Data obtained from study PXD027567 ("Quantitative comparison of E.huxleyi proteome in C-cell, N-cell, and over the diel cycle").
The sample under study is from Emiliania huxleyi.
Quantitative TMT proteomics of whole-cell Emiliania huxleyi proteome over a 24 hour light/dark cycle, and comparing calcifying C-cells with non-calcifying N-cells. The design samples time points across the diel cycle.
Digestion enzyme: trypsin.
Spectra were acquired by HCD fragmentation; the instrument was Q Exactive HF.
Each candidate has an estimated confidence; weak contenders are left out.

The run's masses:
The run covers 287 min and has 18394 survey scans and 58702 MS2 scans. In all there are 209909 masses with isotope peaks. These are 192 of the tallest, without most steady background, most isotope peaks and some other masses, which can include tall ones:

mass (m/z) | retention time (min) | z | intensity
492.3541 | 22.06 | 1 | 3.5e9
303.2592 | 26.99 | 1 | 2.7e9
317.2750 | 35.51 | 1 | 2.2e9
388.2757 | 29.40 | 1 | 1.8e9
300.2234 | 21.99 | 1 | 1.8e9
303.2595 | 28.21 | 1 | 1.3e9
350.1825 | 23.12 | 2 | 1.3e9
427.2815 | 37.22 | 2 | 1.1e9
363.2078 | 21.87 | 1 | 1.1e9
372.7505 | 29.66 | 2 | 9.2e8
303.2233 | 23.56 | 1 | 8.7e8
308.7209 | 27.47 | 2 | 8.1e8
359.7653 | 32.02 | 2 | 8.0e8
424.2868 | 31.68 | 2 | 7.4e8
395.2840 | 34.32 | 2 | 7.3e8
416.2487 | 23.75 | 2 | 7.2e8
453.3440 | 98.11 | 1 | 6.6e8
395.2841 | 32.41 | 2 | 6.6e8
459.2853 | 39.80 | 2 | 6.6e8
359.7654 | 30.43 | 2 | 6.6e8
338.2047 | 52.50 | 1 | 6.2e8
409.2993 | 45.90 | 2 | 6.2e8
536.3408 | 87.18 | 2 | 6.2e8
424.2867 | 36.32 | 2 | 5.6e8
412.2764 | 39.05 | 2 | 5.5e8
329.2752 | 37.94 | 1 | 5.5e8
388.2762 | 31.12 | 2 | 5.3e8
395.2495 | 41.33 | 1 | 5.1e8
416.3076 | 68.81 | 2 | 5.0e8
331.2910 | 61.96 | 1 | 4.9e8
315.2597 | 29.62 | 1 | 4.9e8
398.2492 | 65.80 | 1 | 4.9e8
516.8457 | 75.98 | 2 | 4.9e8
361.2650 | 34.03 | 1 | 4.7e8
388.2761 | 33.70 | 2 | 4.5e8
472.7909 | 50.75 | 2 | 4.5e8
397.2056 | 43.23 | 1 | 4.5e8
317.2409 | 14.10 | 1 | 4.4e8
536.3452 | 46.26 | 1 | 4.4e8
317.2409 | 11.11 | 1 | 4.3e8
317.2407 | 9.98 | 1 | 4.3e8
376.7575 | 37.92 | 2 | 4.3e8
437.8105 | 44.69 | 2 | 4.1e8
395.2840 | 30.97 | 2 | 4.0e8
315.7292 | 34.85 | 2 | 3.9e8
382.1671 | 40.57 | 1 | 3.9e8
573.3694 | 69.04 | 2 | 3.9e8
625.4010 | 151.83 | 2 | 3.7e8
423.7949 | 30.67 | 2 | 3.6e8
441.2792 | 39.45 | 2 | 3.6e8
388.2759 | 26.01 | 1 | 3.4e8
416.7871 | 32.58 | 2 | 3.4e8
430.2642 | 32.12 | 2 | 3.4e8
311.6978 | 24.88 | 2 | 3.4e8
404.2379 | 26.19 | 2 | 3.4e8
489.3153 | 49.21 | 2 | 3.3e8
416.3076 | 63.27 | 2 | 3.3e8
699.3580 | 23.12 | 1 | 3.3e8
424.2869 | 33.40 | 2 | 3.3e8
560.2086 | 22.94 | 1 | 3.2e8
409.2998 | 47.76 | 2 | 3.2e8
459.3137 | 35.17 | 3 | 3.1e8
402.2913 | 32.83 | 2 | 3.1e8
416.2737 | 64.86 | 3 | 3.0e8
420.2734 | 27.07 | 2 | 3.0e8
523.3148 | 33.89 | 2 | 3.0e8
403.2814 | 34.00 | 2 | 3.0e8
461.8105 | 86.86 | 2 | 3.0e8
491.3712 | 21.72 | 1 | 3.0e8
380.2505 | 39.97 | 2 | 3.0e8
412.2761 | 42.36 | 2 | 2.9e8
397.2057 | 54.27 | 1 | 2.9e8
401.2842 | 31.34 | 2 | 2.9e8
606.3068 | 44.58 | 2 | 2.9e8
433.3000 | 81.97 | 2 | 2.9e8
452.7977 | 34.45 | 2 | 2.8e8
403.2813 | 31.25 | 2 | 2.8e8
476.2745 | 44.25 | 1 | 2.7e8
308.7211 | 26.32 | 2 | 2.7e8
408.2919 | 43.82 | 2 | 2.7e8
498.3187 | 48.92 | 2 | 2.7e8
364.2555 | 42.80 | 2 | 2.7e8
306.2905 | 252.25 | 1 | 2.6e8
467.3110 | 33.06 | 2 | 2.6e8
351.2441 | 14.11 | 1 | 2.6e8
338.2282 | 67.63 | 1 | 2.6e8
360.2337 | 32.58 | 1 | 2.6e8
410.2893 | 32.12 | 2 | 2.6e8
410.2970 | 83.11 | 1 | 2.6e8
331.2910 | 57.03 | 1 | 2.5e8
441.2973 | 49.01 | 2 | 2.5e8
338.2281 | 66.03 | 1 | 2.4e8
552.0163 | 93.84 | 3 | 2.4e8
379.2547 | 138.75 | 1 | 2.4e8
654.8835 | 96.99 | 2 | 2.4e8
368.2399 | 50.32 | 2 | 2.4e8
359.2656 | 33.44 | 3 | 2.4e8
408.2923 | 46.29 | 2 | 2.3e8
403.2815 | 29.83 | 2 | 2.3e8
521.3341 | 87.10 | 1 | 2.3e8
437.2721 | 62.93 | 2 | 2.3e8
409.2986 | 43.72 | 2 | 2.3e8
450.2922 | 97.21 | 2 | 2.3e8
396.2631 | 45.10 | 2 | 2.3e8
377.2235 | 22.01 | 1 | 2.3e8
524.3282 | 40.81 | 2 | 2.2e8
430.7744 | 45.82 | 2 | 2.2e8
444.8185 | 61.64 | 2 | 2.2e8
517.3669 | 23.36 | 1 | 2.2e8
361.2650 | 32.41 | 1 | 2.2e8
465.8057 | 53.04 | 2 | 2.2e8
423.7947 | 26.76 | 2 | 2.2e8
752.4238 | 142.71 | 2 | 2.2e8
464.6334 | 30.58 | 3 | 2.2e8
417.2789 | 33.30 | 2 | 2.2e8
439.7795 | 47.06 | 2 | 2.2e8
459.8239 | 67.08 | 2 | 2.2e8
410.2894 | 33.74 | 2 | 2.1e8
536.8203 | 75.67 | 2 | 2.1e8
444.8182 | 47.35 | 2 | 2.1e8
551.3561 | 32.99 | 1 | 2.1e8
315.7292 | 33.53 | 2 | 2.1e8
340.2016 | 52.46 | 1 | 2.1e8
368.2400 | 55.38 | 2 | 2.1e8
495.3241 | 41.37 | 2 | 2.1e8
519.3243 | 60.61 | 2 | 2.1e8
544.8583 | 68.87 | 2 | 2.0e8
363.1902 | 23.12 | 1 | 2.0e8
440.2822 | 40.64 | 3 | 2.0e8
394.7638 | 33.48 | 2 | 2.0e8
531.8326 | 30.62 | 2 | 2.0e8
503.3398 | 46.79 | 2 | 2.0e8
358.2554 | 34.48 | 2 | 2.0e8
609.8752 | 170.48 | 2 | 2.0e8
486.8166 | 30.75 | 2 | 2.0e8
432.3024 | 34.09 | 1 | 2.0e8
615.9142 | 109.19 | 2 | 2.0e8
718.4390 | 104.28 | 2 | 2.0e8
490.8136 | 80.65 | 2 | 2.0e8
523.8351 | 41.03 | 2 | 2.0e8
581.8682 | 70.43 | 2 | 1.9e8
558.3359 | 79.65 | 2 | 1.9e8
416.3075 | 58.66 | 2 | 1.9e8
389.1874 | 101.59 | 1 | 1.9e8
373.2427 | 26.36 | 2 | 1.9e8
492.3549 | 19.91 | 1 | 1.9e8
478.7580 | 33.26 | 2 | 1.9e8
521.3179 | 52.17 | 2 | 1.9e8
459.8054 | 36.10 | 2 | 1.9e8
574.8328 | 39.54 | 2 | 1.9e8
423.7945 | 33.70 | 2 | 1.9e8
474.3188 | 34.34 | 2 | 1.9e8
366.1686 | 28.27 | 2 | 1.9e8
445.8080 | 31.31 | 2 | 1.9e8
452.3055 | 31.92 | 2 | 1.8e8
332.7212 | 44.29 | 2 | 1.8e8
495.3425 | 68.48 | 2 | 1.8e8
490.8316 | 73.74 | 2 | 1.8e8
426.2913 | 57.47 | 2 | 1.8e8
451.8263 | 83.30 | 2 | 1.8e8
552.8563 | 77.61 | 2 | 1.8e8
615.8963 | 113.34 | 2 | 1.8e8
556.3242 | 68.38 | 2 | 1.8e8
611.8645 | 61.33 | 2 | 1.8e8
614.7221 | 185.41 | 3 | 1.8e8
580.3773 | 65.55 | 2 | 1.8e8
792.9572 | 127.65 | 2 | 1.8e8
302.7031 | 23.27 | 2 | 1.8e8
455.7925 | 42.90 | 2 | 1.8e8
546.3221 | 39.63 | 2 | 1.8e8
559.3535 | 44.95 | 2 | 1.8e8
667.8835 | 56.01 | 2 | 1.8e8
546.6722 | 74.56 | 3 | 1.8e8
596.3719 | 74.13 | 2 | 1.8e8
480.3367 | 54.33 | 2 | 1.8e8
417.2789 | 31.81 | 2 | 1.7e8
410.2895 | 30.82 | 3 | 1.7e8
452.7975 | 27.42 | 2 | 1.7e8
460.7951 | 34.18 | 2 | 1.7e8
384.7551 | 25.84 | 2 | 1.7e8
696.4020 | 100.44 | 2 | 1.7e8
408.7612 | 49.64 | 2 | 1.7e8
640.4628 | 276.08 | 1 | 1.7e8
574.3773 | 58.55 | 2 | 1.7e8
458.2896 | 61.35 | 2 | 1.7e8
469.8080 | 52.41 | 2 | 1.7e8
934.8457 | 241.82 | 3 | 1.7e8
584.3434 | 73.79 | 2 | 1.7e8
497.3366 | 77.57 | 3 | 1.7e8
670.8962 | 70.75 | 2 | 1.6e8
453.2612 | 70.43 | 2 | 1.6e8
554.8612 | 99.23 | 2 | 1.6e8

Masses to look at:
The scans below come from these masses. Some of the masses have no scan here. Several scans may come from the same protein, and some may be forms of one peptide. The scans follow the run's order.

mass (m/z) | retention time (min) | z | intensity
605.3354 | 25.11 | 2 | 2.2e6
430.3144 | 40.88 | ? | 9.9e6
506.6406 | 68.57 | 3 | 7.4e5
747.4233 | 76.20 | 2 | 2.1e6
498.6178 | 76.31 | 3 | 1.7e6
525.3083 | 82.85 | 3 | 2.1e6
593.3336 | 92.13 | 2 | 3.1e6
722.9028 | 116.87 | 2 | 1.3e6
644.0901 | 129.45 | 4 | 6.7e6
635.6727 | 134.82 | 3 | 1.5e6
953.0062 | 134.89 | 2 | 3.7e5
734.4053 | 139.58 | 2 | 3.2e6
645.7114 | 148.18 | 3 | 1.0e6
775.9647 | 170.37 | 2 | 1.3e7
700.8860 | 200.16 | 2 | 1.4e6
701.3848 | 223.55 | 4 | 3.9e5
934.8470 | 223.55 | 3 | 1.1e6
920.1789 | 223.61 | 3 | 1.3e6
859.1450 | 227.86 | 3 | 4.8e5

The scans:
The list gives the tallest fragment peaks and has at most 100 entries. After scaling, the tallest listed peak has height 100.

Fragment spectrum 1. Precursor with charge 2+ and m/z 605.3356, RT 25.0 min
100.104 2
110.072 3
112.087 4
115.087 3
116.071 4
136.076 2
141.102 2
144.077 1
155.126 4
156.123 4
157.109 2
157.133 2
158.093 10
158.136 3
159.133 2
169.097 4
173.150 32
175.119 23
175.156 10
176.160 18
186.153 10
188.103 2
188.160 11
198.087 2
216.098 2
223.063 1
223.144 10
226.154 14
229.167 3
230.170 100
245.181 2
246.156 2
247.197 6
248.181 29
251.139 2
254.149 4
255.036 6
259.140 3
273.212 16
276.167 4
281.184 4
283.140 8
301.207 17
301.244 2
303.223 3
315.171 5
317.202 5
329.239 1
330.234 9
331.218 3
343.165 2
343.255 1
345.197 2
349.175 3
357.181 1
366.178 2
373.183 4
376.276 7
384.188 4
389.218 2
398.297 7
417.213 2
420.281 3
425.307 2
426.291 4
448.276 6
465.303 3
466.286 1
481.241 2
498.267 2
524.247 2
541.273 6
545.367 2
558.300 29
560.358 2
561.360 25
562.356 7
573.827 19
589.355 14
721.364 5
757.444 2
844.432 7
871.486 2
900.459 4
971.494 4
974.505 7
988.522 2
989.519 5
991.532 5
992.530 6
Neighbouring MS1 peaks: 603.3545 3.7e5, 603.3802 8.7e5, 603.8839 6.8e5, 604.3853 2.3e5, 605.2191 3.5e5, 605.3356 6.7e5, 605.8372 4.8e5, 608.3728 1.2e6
Hits: no confident match

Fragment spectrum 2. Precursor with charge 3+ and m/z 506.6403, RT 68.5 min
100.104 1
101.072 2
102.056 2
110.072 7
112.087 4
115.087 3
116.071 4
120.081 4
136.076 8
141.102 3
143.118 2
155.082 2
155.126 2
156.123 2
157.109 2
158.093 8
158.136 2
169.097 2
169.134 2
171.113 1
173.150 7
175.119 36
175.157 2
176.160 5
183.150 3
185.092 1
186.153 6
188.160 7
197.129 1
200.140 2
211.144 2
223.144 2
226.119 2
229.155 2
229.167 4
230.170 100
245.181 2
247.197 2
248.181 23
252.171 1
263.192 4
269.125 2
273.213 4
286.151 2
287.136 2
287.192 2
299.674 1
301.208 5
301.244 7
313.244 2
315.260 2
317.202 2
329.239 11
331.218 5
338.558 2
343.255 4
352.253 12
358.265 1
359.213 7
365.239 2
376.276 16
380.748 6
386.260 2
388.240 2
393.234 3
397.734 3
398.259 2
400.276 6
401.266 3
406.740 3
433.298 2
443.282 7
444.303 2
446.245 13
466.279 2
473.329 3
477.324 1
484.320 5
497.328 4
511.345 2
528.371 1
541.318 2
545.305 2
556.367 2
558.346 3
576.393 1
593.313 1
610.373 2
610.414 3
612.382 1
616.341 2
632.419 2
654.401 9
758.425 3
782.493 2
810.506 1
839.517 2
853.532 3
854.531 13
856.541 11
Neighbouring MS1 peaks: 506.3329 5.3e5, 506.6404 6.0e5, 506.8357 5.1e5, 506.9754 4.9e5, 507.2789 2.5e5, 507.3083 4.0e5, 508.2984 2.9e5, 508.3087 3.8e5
Hits:
1) [TMT6plex]-VNISDK[TMT6plex]VER - 70%
Source protein: RNA helicase (EMIHUDRAFT_449933, R1F513), if the peptide is right
Matched peaks: 102.056 Imm-E | 112.087 Imm-R-NH3 | 157.109 y1-H2O | 158.093 y1-NH3 | 175.119 y1 | 230.170 whole tag | 286.151 y2-H2O | 287.136 y2-NH3 | 301.244 a1 | 329.239 b1 | 359.213 y7³⁺ | 380.748 y4²⁺ | 443.282 b2 | 528.371 a3 | 556.367 b3 | 558.346 b6²⁺ | 758.425 b5

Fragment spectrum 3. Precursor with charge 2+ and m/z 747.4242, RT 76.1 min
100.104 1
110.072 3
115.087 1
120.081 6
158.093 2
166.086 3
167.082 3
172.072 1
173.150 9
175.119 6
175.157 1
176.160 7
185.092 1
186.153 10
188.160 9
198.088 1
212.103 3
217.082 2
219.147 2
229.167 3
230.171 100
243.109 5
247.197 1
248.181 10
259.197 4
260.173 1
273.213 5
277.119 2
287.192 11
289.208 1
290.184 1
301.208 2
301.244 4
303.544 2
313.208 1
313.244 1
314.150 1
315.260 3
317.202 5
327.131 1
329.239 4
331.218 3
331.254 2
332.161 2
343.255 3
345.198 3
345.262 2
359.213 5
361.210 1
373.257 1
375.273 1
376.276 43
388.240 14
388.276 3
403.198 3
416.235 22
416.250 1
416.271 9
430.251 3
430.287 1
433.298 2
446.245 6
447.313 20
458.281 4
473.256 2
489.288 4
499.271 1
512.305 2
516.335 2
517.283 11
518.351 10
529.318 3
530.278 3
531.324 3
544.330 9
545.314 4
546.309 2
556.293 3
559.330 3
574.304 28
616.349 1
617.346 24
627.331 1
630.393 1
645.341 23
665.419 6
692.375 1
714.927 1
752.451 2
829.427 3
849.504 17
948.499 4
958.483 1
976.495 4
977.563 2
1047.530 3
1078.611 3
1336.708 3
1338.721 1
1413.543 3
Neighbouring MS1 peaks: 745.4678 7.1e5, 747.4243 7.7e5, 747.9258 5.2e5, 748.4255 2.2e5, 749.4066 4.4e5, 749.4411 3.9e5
Hits:
1) [TMT6plex]-GETGAPSFAAK[TMT6plex] - 99%
Source protein: Mitochondrial 2-oxoglutarate/malate carrier protein (EHUX00137_LOCUS48108, A0A7S3U2H1)
Matched peaks: 120.081 Imm-F | 167.082 internal-PS-H2O | 185.092 internal-PS | 230.171 whole tag | 259.197 a1 | 287.192 b1 | 314.150 internal-PSF-H2O | 332.161 internal-PSF | 376.276 y1 | 388.240 a2 | 403.198 internal-APSF | 416.235 b2 | 416.250 y6-H2O²⁺ | 430.287 y2-NH3 | 447.313 y2 | 489.288 y8²⁺ | 499.271 b3-H2O | 517.283 b3 | 518.351 y3 | 546.309 a4 | 556.293 b4-H2O | 574.304 b4 | 617.346 a5 | 627.331 b5-H2O | 645.341 b5 | 665.419 y4 | 752.451 y5 | 829.427 b7 | 849.504 y6 | 948.499 a8 | 958.483 b8-H2O | 976.495 b8 | 977.563 y8 | 1047.530 b9 | 1078.611 y9

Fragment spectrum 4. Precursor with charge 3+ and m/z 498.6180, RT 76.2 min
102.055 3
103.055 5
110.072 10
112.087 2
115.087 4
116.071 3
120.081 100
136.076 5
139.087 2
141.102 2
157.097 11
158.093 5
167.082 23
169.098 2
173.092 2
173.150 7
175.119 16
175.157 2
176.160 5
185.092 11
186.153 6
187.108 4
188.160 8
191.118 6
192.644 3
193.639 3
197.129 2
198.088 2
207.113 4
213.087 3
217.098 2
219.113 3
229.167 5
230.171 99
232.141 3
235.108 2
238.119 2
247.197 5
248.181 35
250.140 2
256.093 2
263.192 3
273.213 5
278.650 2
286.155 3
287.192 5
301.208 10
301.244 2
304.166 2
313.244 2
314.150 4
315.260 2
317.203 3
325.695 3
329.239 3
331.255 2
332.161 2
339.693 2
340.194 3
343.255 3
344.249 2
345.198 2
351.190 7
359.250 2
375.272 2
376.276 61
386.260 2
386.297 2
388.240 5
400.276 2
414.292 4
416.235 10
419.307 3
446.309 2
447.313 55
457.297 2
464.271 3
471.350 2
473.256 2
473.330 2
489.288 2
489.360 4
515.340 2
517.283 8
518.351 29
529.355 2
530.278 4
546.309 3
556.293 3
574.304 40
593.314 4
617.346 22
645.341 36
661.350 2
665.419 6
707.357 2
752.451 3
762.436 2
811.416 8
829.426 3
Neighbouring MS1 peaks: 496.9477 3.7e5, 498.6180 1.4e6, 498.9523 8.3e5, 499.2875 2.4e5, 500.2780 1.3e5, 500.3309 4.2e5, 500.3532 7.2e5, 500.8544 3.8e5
Same neutral mass as scan 3, in a different charge state and at about the same time. Recurring here: scan 3's b5, b7, y1, y2, y3, y4, y5 and y8²⁺.
Hits:
1) [TMT6plex]-GETGAPSFAAK[TMT6plex] - 99%
Source protein: Mitochondrial 2-oxoglutarate/malate carrier protein (EHUX00137_LOCUS48108, A0A7S3U2H1)
Matched peaks: 102.055 Imm-E | 120.081 Imm-F | 141.102 internal-AP-CO | 157.097 internal-PS-CO | 167.082 internal-PS-H2O | 169.098 internal-AP | 185.092 internal-PS | 191.118 internal-FA-CO | 207.113 internal-SF-CO | 217.098 internal-SF-H2O | 219.113 internal-FA | 230.171 whole tag | 235.108 internal-SF | 287.192 b1 | 314.150 internal-PSF-H2O | 332.161 internal-PSF | 359.250 y1-NH3 | 376.276 y1 | 388.240 a2 | 416.235 b2 | 447.313 y2 | 489.288 y8²⁺ | 517.283 b3 | 518.351 y3 | 546.309 a4 | 556.293 b4-H2O | 574.304 b4 | 617.346 a5 | 645.341 b5 | 665.419 y4 | 752.451 y5 | 811.416 b7-H2O | 829.426 b7

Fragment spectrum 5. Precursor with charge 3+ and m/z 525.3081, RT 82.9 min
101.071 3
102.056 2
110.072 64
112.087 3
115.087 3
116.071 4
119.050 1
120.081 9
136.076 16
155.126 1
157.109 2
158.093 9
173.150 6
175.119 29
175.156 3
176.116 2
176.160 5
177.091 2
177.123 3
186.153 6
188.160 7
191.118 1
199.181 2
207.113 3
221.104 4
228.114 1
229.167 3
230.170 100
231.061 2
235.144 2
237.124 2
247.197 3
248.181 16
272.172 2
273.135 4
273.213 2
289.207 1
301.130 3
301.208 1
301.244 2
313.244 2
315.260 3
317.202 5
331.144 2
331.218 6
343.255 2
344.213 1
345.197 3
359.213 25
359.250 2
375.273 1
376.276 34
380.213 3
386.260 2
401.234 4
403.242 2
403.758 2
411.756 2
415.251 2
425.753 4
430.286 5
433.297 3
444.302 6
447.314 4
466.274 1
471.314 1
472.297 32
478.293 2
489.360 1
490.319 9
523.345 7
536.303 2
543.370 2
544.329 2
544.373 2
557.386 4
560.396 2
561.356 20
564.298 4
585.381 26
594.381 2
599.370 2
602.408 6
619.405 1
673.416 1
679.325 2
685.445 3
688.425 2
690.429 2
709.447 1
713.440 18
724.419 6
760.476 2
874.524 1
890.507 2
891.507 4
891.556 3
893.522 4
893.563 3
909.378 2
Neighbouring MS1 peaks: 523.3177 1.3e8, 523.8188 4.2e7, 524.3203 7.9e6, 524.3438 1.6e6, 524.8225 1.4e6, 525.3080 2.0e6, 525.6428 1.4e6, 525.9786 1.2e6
Hits:
1) [TMT6plex]-ELLQHYANK[TMT6plex] - 98%
Source protein: Transketolase (TK, R1FB68)
Matched peaks: 101.071 Imm-Q | 102.056 Imm-E | 110.072 Imm-H | 136.076 Imm-Y | 230.170 whole tag | 273.135 internal-HY-CO | 301.130 internal-HY | 331.218 a1 | 359.213 b1 | 359.250 y1-NH3 | 376.276 y1 | 425.753 b5²⁺ | 444.302 a2 | 472.297 b2 | 490.319 y2 | 544.329 y3-NH3 | 557.386 a3 | 561.356 y3 | 585.381 b3 | 685.445 a4 | 713.440 b4 | 724.419 y4
Apparently also in the isolation window: [TMT6plex]-GGGYDDDAAFK[TMT6plex] [z=3] - 344.213 b2 | 401.234 b3 | 523.345 y2 | 564.298 b4 | 594.381 y3 | 679.325 b5 | 909.378 b7

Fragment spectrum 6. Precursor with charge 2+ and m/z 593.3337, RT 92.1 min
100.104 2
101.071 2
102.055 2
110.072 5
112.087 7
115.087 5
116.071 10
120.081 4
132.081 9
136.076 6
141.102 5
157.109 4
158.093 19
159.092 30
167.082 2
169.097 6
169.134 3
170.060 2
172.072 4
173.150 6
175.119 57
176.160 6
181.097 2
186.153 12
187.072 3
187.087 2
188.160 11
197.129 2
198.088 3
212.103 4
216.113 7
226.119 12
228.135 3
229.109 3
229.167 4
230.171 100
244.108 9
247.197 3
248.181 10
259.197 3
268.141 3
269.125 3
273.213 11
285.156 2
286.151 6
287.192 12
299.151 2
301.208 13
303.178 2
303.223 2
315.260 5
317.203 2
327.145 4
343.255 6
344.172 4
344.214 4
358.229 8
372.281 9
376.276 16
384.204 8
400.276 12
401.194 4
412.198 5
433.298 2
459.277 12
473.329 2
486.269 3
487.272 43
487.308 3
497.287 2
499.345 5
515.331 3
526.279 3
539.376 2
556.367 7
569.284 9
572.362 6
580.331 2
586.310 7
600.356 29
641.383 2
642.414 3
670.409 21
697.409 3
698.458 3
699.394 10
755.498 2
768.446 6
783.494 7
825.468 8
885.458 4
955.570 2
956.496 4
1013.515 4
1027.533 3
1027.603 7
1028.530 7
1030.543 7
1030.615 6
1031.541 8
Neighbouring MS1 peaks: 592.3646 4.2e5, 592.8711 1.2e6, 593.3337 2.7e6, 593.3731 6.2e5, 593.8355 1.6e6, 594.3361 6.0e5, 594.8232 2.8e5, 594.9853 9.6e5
Hits:
1) [TMT6plex]-AGELPAGWR - 99%
Source protein: Transketolase (TK, R1FB68)
Matched peaks: 102.055 Imm-E | 112.087 Imm-R-NH3 | 157.109 y1-H2O | 158.093 y1-NH3 | 159.092 Imm-W | 175.119 y1 | 226.119 internal-PAG | 230.171 whole tag | 273.213 a1 | 301.208 b1 | 344.172 y2-NH3 | 358.229 b2 | 401.194 y3-NH3 | 412.198 internal-PAGW | 459.277 a3 | 487.272 b3 | 569.284 y5-NH3 | 572.362 a4 | 586.310 y5 | 600.356 b4 | 697.409 b5 | 699.394 y6 | 768.446 b6 | 825.468 b7 | 885.458 y8
Apparently also in the isolation window: [TMT6plex]-GLVGNIVQR [z=2] - 303.178 y2 | 400.276 b2 | 499.345 b3 | 515.331 y4 | 556.367 b4 | 670.409 b5 | 783.494 b6

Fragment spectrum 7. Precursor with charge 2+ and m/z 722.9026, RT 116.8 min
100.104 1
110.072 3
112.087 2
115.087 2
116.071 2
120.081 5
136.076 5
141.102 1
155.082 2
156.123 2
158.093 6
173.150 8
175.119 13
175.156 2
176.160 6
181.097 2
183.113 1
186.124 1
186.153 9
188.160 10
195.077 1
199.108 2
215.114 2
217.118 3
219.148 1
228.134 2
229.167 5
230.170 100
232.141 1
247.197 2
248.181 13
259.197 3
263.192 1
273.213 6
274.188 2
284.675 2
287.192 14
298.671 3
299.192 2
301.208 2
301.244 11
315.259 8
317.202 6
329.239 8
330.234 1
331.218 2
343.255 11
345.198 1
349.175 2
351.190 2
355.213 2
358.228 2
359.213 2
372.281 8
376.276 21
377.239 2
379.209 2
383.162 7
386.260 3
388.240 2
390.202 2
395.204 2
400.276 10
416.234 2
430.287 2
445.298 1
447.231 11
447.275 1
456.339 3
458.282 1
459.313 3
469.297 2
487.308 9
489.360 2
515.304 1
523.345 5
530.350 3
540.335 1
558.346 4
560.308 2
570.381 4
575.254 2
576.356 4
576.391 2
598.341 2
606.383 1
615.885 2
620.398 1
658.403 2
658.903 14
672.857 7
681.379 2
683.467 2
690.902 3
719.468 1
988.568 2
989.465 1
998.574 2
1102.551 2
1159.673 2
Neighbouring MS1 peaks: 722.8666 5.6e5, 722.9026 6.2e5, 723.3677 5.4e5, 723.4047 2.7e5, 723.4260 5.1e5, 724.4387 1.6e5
Hits:
1) [TMT6plex]-IINLAEDGSGAR - 70%
Source protein: Transcription factor CBF/NF-Y/archaeal histone domain-containing protein (EMIHUDRAFT_356514, R1BYV7), if the peptide is right
Matched peaks: 112.087 Imm-R-NH3 | 158.093 y1-NH3 | 175.119 y1 | 230.170 whole tag | 315.259 a1 | 343.255 b1 | 447.231 y5 | 456.339 b2 | 570.381 b3 | 683.467 b4 | 989.465 y10 | 998.574 b7 | 1102.551 y11

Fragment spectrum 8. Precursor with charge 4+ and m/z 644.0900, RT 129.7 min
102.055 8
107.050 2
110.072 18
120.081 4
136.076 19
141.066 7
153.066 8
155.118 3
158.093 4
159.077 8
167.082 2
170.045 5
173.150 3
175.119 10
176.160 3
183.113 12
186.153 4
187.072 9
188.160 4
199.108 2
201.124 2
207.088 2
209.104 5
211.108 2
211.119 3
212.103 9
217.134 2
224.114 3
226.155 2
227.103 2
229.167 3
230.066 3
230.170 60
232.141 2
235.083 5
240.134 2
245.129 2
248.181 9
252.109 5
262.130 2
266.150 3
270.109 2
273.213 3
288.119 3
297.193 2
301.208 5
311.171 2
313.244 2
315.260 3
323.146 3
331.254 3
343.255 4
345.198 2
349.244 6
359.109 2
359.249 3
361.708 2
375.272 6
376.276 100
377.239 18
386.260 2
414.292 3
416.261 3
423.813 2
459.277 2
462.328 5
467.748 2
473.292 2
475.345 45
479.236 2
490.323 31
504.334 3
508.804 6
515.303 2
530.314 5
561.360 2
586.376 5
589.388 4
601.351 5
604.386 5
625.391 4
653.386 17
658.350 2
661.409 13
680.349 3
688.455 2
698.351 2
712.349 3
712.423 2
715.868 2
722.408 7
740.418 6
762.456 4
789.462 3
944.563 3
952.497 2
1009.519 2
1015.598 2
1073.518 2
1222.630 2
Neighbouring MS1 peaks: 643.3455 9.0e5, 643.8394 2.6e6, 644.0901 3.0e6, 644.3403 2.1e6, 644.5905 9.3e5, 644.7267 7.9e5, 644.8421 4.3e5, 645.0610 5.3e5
Hits: none found

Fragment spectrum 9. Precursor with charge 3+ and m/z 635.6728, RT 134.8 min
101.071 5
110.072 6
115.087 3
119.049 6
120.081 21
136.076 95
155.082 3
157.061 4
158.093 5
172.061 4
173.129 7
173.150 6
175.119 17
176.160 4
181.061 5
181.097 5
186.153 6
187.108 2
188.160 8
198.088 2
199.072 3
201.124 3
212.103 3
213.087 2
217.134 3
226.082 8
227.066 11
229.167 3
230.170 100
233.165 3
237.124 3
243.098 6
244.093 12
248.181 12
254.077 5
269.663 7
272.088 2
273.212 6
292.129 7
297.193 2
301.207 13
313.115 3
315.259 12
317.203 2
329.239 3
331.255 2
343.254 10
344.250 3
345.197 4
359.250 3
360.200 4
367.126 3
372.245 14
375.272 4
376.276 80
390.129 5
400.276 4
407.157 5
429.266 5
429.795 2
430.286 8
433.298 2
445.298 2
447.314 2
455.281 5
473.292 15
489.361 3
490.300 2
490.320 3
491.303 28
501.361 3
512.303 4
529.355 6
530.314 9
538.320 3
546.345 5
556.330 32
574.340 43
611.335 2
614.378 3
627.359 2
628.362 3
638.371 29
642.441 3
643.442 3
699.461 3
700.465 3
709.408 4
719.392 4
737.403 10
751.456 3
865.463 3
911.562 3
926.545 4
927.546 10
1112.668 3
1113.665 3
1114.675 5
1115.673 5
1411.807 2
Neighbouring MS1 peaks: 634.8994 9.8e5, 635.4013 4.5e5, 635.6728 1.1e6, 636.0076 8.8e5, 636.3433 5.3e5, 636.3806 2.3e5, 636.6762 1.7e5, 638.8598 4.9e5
Hits:
1) [TMT6plex]-AATTYQDSSLFDK[TMT6plex] - 99%
Source protein: a variant or close relative of Uncharacterized protein (EMIHUDRAFT_241153, R1EER1)
Matched peaks: 101.071 Imm-Q | 120.081 Imm-F | 136.076 Imm-Y | 173.129 internal-SL-CO | 201.124 internal-SL | 230.170 whole tag | 244.093 internal-QD | 273.212 a1 | 292.129 internal-YQ | 301.207 b1 | 344.250 a2 | 359.250 y1-NH3 | 372.245 b2 | 376.276 y1 | 407.157 internal-YQD | 445.298 a3 | 455.281 b3-H2O | 473.292 b3 | 491.303 y2 | 546.345 a4 | 556.330 b4-H2O | 574.340 b4 | 638.371 y3 | 709.408 a5 | 719.392 b5-H2O | 737.403 b5 | 751.456 y4 | 865.463 b6

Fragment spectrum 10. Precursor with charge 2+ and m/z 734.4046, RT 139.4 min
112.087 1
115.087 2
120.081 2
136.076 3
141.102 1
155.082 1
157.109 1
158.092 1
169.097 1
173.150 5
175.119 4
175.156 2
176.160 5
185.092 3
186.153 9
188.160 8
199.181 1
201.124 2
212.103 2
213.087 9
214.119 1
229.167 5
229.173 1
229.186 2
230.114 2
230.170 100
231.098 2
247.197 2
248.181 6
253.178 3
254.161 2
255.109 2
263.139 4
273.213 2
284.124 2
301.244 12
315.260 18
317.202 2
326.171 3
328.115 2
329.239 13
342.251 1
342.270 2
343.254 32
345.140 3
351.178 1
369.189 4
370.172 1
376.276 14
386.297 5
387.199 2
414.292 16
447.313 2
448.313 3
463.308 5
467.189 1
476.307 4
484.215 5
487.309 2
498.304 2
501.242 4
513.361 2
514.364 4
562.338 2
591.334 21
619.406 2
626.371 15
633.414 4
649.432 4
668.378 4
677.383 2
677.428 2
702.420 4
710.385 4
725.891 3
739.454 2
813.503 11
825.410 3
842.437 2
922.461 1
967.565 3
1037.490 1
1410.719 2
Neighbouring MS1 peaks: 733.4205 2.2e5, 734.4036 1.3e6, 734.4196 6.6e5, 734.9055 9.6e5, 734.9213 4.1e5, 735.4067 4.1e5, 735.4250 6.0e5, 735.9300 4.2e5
Hits:
1) [TMT6plex]-LAPDLLDRPDN - 99%
Source protein: Transketolase (TK, R1FB68)
Matched peaks: 112.087 Imm-R-NH3 | 230.170 whole tag | 284.124 internal-APD | 315.260 a1 | 326.171 internal-PDL | 328.115 y3-NH3 | 343.254 b1 | 345.140 y3 | 369.189 internal-DRP | 386.297 a2 | 414.292 b2 | 484.215 y4-NH3 | 498.304 internal-LLDR | 501.242 y4 | 562.338 b8²⁺ | 626.371 b4 | 668.378 b10²⁺ | 710.385 internal-PDLLDR | 725.891 prec-NH3²⁺ | 739.454 b5 | 825.410 y7-NH3 | 842.437 y7 | 967.565 b7 | 1037.490 y9-NH3

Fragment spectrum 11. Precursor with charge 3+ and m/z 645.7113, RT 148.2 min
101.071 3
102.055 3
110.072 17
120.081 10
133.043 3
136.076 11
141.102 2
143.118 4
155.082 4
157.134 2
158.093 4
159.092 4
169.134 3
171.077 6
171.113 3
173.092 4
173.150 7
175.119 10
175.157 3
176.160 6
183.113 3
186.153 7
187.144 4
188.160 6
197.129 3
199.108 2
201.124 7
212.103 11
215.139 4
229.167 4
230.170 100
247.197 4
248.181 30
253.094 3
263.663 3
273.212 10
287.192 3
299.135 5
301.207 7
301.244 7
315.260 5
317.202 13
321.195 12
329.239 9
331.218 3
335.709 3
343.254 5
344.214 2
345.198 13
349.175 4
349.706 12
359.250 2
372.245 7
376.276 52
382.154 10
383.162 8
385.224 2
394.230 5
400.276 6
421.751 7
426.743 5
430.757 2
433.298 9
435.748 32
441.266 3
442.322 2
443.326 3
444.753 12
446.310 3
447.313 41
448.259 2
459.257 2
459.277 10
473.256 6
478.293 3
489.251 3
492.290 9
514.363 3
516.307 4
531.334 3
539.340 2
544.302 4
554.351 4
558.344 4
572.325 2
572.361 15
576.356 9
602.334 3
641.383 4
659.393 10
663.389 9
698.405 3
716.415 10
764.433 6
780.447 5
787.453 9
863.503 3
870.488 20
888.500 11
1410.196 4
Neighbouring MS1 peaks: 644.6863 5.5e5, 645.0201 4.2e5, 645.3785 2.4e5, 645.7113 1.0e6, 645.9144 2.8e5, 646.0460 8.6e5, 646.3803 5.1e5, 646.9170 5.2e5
Hits:
1) [TMT6plex]-AASLSGATLAVTSEAK[TMT6plex] - 99%
Source protein: Mitochondrial 2-oxoglutarate/malate carrier protein (EHUX00137_LOCUS48108, A0A7S3U2H1)
Matched peaks: 102.055 Imm-E | 230.170 whole tag | 273.212 a1 | 301.207 b1 | 359.250 y1-NH3 | 372.245 b2 | 376.276 y1 | 441.266 b3-H2O | 447.313 y2 | 459.257 y7-NH3²⁺ | 459.277 b3 | 554.351 b4-H2O | 558.344 y3-H2O | 572.361 b4 | 576.356 y3 | 641.383 b5-H2O | 659.393 b5 | 663.389 y4 | 698.405 b6-H2O | 716.415 b6 | 764.433 y5 | 787.453 b7 | 863.503 y6 | 870.488 b8-H2O | 888.500 b8

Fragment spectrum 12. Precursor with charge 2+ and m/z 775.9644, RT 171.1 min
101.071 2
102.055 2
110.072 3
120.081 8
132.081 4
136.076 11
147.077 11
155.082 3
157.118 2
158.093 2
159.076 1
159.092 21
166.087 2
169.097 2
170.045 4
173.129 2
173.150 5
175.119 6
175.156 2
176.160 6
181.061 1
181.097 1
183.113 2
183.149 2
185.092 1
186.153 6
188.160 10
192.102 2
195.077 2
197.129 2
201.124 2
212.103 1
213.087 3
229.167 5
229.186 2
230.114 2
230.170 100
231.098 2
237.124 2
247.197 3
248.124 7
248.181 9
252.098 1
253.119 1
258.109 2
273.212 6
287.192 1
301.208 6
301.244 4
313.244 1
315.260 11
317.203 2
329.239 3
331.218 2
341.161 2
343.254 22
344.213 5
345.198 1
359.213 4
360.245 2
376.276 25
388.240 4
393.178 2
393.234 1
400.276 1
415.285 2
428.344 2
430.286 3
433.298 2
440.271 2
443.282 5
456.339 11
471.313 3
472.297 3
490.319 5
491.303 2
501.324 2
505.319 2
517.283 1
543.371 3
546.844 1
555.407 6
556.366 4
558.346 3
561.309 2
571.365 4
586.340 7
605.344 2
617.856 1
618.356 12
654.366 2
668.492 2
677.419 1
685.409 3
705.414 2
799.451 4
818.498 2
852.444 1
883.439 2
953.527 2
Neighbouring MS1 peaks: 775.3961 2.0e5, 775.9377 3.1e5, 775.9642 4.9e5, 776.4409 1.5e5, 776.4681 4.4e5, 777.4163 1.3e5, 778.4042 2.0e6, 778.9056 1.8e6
Hits:
1) [TMT6plex]-LIVLYDDNK[TMT6plex] - 99%
Source protein: Transketolase (TK, R1FB68)
Matched peaks: 136.076 Imm-Y | 230.170 whole tag | 315.260 a1 | 343.254 b1 | 376.276 y1 | 428.344 a2 | 456.339 b2 | 490.319 y2 | 555.407 b3 | 605.344 y3 | 668.492 b4 | 883.439 y5

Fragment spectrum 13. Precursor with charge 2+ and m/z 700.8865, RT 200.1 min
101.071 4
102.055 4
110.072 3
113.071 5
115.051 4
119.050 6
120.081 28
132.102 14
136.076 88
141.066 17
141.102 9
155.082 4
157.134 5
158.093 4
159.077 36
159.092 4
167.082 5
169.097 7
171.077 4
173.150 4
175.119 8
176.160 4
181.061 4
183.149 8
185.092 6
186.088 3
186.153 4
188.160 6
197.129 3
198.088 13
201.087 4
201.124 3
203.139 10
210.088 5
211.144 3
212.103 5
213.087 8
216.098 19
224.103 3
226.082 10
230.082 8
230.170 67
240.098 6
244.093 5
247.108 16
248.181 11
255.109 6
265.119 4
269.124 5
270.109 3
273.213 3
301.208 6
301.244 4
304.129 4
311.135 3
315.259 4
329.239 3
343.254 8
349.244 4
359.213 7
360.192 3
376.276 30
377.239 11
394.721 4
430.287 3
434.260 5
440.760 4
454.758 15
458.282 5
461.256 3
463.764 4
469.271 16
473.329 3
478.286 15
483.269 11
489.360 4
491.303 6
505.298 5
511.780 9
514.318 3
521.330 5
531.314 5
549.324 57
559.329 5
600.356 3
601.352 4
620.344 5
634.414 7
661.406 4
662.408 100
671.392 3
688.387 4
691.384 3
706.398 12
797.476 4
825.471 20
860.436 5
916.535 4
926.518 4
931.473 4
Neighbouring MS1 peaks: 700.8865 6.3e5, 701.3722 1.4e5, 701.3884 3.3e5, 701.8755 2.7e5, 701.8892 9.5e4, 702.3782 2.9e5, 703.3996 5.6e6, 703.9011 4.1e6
Hits:
1) [TMT6plex]-FTALYTGGASAL - 90%
Source protein: Mitochondrial 2-oxoglutarate/malate carrier protein (EHUX00137_LOCUS48108, A0A7S3U2H1)
Matched peaks: 120.081 Imm-F | 132.102 y1 | 136.076 Imm-Y | 186.088 internal-GGA | 198.088 internal-TGG-H2O | 203.139 y2 | 216.098 internal-TGG | 230.170 whole tag | 349.244 a1 | 377.239 b1 | 478.286 b2 | 521.330 a3 | 531.314 b3-H2O | 549.324 b3 | 634.414 a4 | 662.408 b4 | 797.476 a5 | 825.471 b5 | 926.518 b6

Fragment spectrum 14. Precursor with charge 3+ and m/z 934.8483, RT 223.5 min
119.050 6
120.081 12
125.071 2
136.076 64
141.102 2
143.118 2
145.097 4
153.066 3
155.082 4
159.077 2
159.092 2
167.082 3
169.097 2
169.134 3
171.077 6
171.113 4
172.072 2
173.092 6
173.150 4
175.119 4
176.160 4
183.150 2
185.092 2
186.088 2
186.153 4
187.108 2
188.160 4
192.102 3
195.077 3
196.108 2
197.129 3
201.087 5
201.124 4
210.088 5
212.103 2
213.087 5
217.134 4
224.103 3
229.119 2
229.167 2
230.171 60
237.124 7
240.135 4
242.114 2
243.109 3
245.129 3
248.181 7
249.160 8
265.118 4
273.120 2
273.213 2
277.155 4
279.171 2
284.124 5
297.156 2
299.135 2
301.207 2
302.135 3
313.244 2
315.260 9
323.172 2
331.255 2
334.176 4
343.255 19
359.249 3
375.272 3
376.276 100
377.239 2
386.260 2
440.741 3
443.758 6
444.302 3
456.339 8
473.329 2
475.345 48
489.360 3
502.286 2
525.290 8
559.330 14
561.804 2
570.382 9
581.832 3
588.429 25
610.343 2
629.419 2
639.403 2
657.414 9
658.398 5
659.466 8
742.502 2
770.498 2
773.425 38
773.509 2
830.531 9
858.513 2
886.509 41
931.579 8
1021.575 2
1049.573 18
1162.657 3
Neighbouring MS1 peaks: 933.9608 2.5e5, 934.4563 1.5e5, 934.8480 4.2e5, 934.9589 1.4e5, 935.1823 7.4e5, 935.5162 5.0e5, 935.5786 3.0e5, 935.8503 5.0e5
Hits:
1) [TMT6plex]-LTDVDIYLGSTAETYTGNALVK[TMT6plex] - 99%
Source protein: Uncharacterized protein (EMIHUDRAFT_241153, R1EER1)
Matched peaks: 136.076 Imm-Y | 143.118 internal-LG-CO | 145.097 internal-TA-CO | 155.082 internal-TA-H2O | 159.077 internal-TG | 171.113 internal-LG | 172.072 internal-GN | 173.092 internal-TA | 186.088 internal-NA | 201.087 internal-AE | 201.124 internal-DI-CO | 229.119 internal-DI | 230.171 whole tag | 237.124 internal-TY-CO | 243.109 internal-GNA | 249.160 internal-IY-CO | 265.118 internal-TY | 273.120 internal-TGN | 277.155 internal-IY | 284.124 internal-TAE-H2O | 302.135 internal-TAE | 315.260 a1 | 334.176 internal-YLG | 343.255 b1 | 359.249 y1-NH3 | 376.276 y1 | 444.302 b2 | 475.345 y2 | 559.330 b3 | 588.429 y3 | 658.398 b4 | 659.466 y4 | 773.425 b5 | 773.509 y5 | 830.531 y6 | 858.513 a6 | 886.509 b6 | 931.579 y7 | 1021.575 a7 | 1049.573 b7 | 1162.657 b8

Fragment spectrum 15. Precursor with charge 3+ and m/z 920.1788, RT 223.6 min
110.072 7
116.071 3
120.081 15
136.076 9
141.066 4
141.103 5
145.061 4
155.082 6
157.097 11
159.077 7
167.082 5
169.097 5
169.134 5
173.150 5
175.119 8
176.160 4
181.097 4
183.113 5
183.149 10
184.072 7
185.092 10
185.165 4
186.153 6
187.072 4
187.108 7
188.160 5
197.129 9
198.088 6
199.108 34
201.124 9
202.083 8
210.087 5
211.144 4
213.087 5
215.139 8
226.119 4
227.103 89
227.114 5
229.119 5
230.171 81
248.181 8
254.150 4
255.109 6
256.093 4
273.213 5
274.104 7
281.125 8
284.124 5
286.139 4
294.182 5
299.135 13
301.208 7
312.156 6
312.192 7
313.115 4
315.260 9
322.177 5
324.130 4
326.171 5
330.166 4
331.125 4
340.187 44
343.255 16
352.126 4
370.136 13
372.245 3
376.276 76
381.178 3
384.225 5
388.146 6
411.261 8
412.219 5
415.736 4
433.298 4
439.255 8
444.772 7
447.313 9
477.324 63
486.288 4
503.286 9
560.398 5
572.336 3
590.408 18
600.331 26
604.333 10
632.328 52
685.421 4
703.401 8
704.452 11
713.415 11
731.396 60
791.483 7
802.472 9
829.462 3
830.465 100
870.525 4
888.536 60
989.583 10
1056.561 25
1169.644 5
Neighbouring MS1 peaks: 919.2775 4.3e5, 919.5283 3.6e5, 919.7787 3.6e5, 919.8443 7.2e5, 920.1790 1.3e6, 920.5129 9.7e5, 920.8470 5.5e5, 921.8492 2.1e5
Hits:
1) [TMT6plex]-LC[Carbamidomethyl]EVVPELVGGSADLTPSNLTK[TMT6plex] via the M+1 peak - 99%
Source protein: Transketolase (TK, R1FB68)
Matched peaks: 141.066 internal-SA-H2O | 145.061 internal-GS | 157.097 internal-VG | 159.077 internal-SA | 167.082 internal-PS-H2O | 169.134 internal-VP-CO | 181.097 internal-TP-H2O | 184.072 internal-SN-H2O | 185.092 internal-PS | 187.072 internal-AD | 197.129 internal-VP | 199.108 internal-TP | 201.124 internal-EV-CO | 202.083 internal-SN | 215.139 internal-LT | 227.103 internal-PE | 229.119 internal-EV | 230.171 whole tag | 256.093 internal-SAD-H2O | 274.104 internal-SAD | 281.125 internal-PSN-H2O | 286.139 internal-TPS | 294.182 internal-LTP-H2O | 299.135 internal-PSN | 312.156 internal-DLT-H2O | 312.192 internal-LTP | 315.260 a1 | 322.177 internal-PEL-H2O | 326.171 internal-VPE | 330.166 internal-DLT | 331.125 internal-GSAD | 340.187 internal-PEL | 343.255 b1 | 376.276 y1 | 412.219 internal-PSNL | 439.255 internal-VPEL | 444.772 y6²⁺ | 477.324 y2 | 486.288 y7-H2O²⁺ | 503.286 b2 | 590.408 y3 | 604.333 a3 | 632.328 b3 | 703.401 a4 | 704.452 y4 | 731.396 b4 | 791.483 y5 | 802.472 a5 | 830.465 b5 | 870.525 y6-H2O | 888.536 y6 | 989.583 y7 | 1056.561 b7 | 1169.644 b8

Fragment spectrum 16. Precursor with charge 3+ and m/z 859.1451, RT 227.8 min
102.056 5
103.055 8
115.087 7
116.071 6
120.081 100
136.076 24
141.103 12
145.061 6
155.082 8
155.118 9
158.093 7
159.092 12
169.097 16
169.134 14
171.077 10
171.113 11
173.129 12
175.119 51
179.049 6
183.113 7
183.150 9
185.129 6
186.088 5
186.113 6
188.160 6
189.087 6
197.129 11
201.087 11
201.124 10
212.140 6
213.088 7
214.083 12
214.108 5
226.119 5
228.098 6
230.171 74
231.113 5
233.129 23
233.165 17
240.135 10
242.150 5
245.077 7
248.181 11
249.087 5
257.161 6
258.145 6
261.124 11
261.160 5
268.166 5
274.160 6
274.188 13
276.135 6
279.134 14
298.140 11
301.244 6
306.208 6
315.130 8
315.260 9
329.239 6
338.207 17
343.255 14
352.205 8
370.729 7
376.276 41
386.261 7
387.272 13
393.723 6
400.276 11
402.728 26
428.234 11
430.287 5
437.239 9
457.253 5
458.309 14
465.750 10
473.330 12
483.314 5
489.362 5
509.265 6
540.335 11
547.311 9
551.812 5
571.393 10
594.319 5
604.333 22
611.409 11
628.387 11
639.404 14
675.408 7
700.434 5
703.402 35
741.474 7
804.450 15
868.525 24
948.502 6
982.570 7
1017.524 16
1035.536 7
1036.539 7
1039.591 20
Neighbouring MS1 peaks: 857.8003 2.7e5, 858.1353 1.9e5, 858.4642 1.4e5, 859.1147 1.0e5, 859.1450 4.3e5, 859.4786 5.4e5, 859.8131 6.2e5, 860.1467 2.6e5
Hits:
1) [TMT6plex]-LGM[Oxidation]GVTSGSIGAFIGNPAELALVR - 99%
Source protein: Mitochondrial 2-oxoglutarate/malate carrier protein (EHUX00137_LOCUS48108, A0A7S3U2H1)
Matched peaks: 102.056 Imm-E | 120.081 Imm-F | 158.093 y1-NH3 | 175.119 y1 | 230.171 whole tag | 240.135 internal-GVT-H2O | 242.150 internal-IGA | 257.161 y2-NH3 | 258.145 internal-GVT | 274.188 y2 | 276.135 internal-GAF | 298.140 internal-PAE | 315.260 a1 | 343.255 b1 | 387.272 y3 | 400.276 b2 | 458.309 y4 | 483.314 b3-CH4SO | 540.335 b4-CH4SO | 547.311 b3 | 571.393 y5 | 604.333 b4 | 639.404 b5-CH4SO | 675.408 a5 | 700.434 y6 | 703.402 b5 | 804.450 b6 | 868.525 y8 | 948.502 b8 | 982.570 y9 | 1017.524 b9-H2O | 1035.536 b9 | 1036.539 b9 M+1 | 1039.591 y10

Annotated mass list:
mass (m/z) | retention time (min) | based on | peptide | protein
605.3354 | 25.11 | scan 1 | unknown | -
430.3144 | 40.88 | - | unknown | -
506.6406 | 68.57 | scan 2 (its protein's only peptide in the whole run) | [TMT6plex]-VNISDK[TMT6plex]VER (uncertain) | RNA helicase (R1F513), if the peptide is right (rests on one peptide)
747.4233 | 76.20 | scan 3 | [TMT6plex]-GETGAPSFAAK[TMT6plex] | Mitochondrial 2-oxoglutarate/malate carrier protein (A0A7S3U2H1)
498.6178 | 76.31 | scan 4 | [TMT6plex]-GETGAPSFAAK[TMT6plex] | Mitochondrial 2-oxoglutarate/malate carrier protein (A0A7S3U2H1)
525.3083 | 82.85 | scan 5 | [TMT6plex]-ELLQHYANK[TMT6plex] | Transketolase (R1FB68)
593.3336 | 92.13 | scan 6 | [TMT6plex]-AGELPAGWR | Transketolase (R1FB68)
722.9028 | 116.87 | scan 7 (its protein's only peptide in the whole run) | [TMT6plex]-IINLAEDGSGAR (uncertain) | Transcription factor CBF/NF-Y/archaeal histone domain-containing protein (R1BYV7), if the peptide is right (rests on one peptide)
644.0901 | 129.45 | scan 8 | unknown | -
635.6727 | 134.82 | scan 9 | [TMT6plex]-AATTYQDSSLFDK[TMT6plex] | a variant or close relative of Uncharacterized protein (R1EER1)
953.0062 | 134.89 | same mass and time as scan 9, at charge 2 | [TMT6plex]-AATTYQDSSLFDK[TMT6plex] | a variant or close relative of Uncharacterized protein (R1EER1)
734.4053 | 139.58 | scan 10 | [TMT6plex]-LAPDLLDRPDN | Transketolase (R1FB68)
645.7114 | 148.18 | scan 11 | [TMT6plex]-AASLSGATLAVTSEAK[TMT6plex] | Mitochondrial 2-oxoglutarate/malate carrier protein (A0A7S3U2H1)
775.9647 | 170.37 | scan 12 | [TMT6plex]-LIVLYDDNK[TMT6plex] | Transketolase (R1FB68)
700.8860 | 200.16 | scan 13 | [TMT6plex]-FTALYTGGASAL | Mitochondrial 2-oxoglutarate/malate carrier protein (A0A7S3U2H1)
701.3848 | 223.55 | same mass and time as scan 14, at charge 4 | [TMT6plex]-LTDVDIYLGSTAETYTGNALVK[TMT6plex] | Uncharacterized protein (R1EER1)
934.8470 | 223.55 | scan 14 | [TMT6plex]-LTDVDIYLGSTAETYTGNALVK[TMT6plex] | Uncharacterized protein (R1EER1)
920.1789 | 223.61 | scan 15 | [TMT6plex]-LC[Carbamidomethyl]EVVPELVGGSADLTPSNLTK[TMT6plex] via the M+1 peak | Transketolase (R1FB68)
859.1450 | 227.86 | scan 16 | [TMT6plex]-LGM[Oxidation]GVTSGSIGAFIGNPAELALVR | Mitochondrial 2-oxoglutarate/malate carrier protein (A0A7S3U2H1)

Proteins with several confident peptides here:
- Scans 3, 4, 11, 13 and 16: 4 peptides of Mitochondrial 2-oxoglutarate/malate carrier protein (EHUX00137_LOCUS48108, A0A7S3U2H1). These scans cover residues 126-160, 206-221 and 315-326 of its 326 residues.
- Scans 5, 6, 10, 12 and 15: 5 peptides of Transketolase (TK, R1FB68). These scans cover residues 161-169, 295-303, 348-369 and 627-646 of its 646 residues.
- Scans 9 and 14: 2 peptides of Uncharacterized protein (EMIHUDRAFT_241153, R1EER1) or of its close relatives.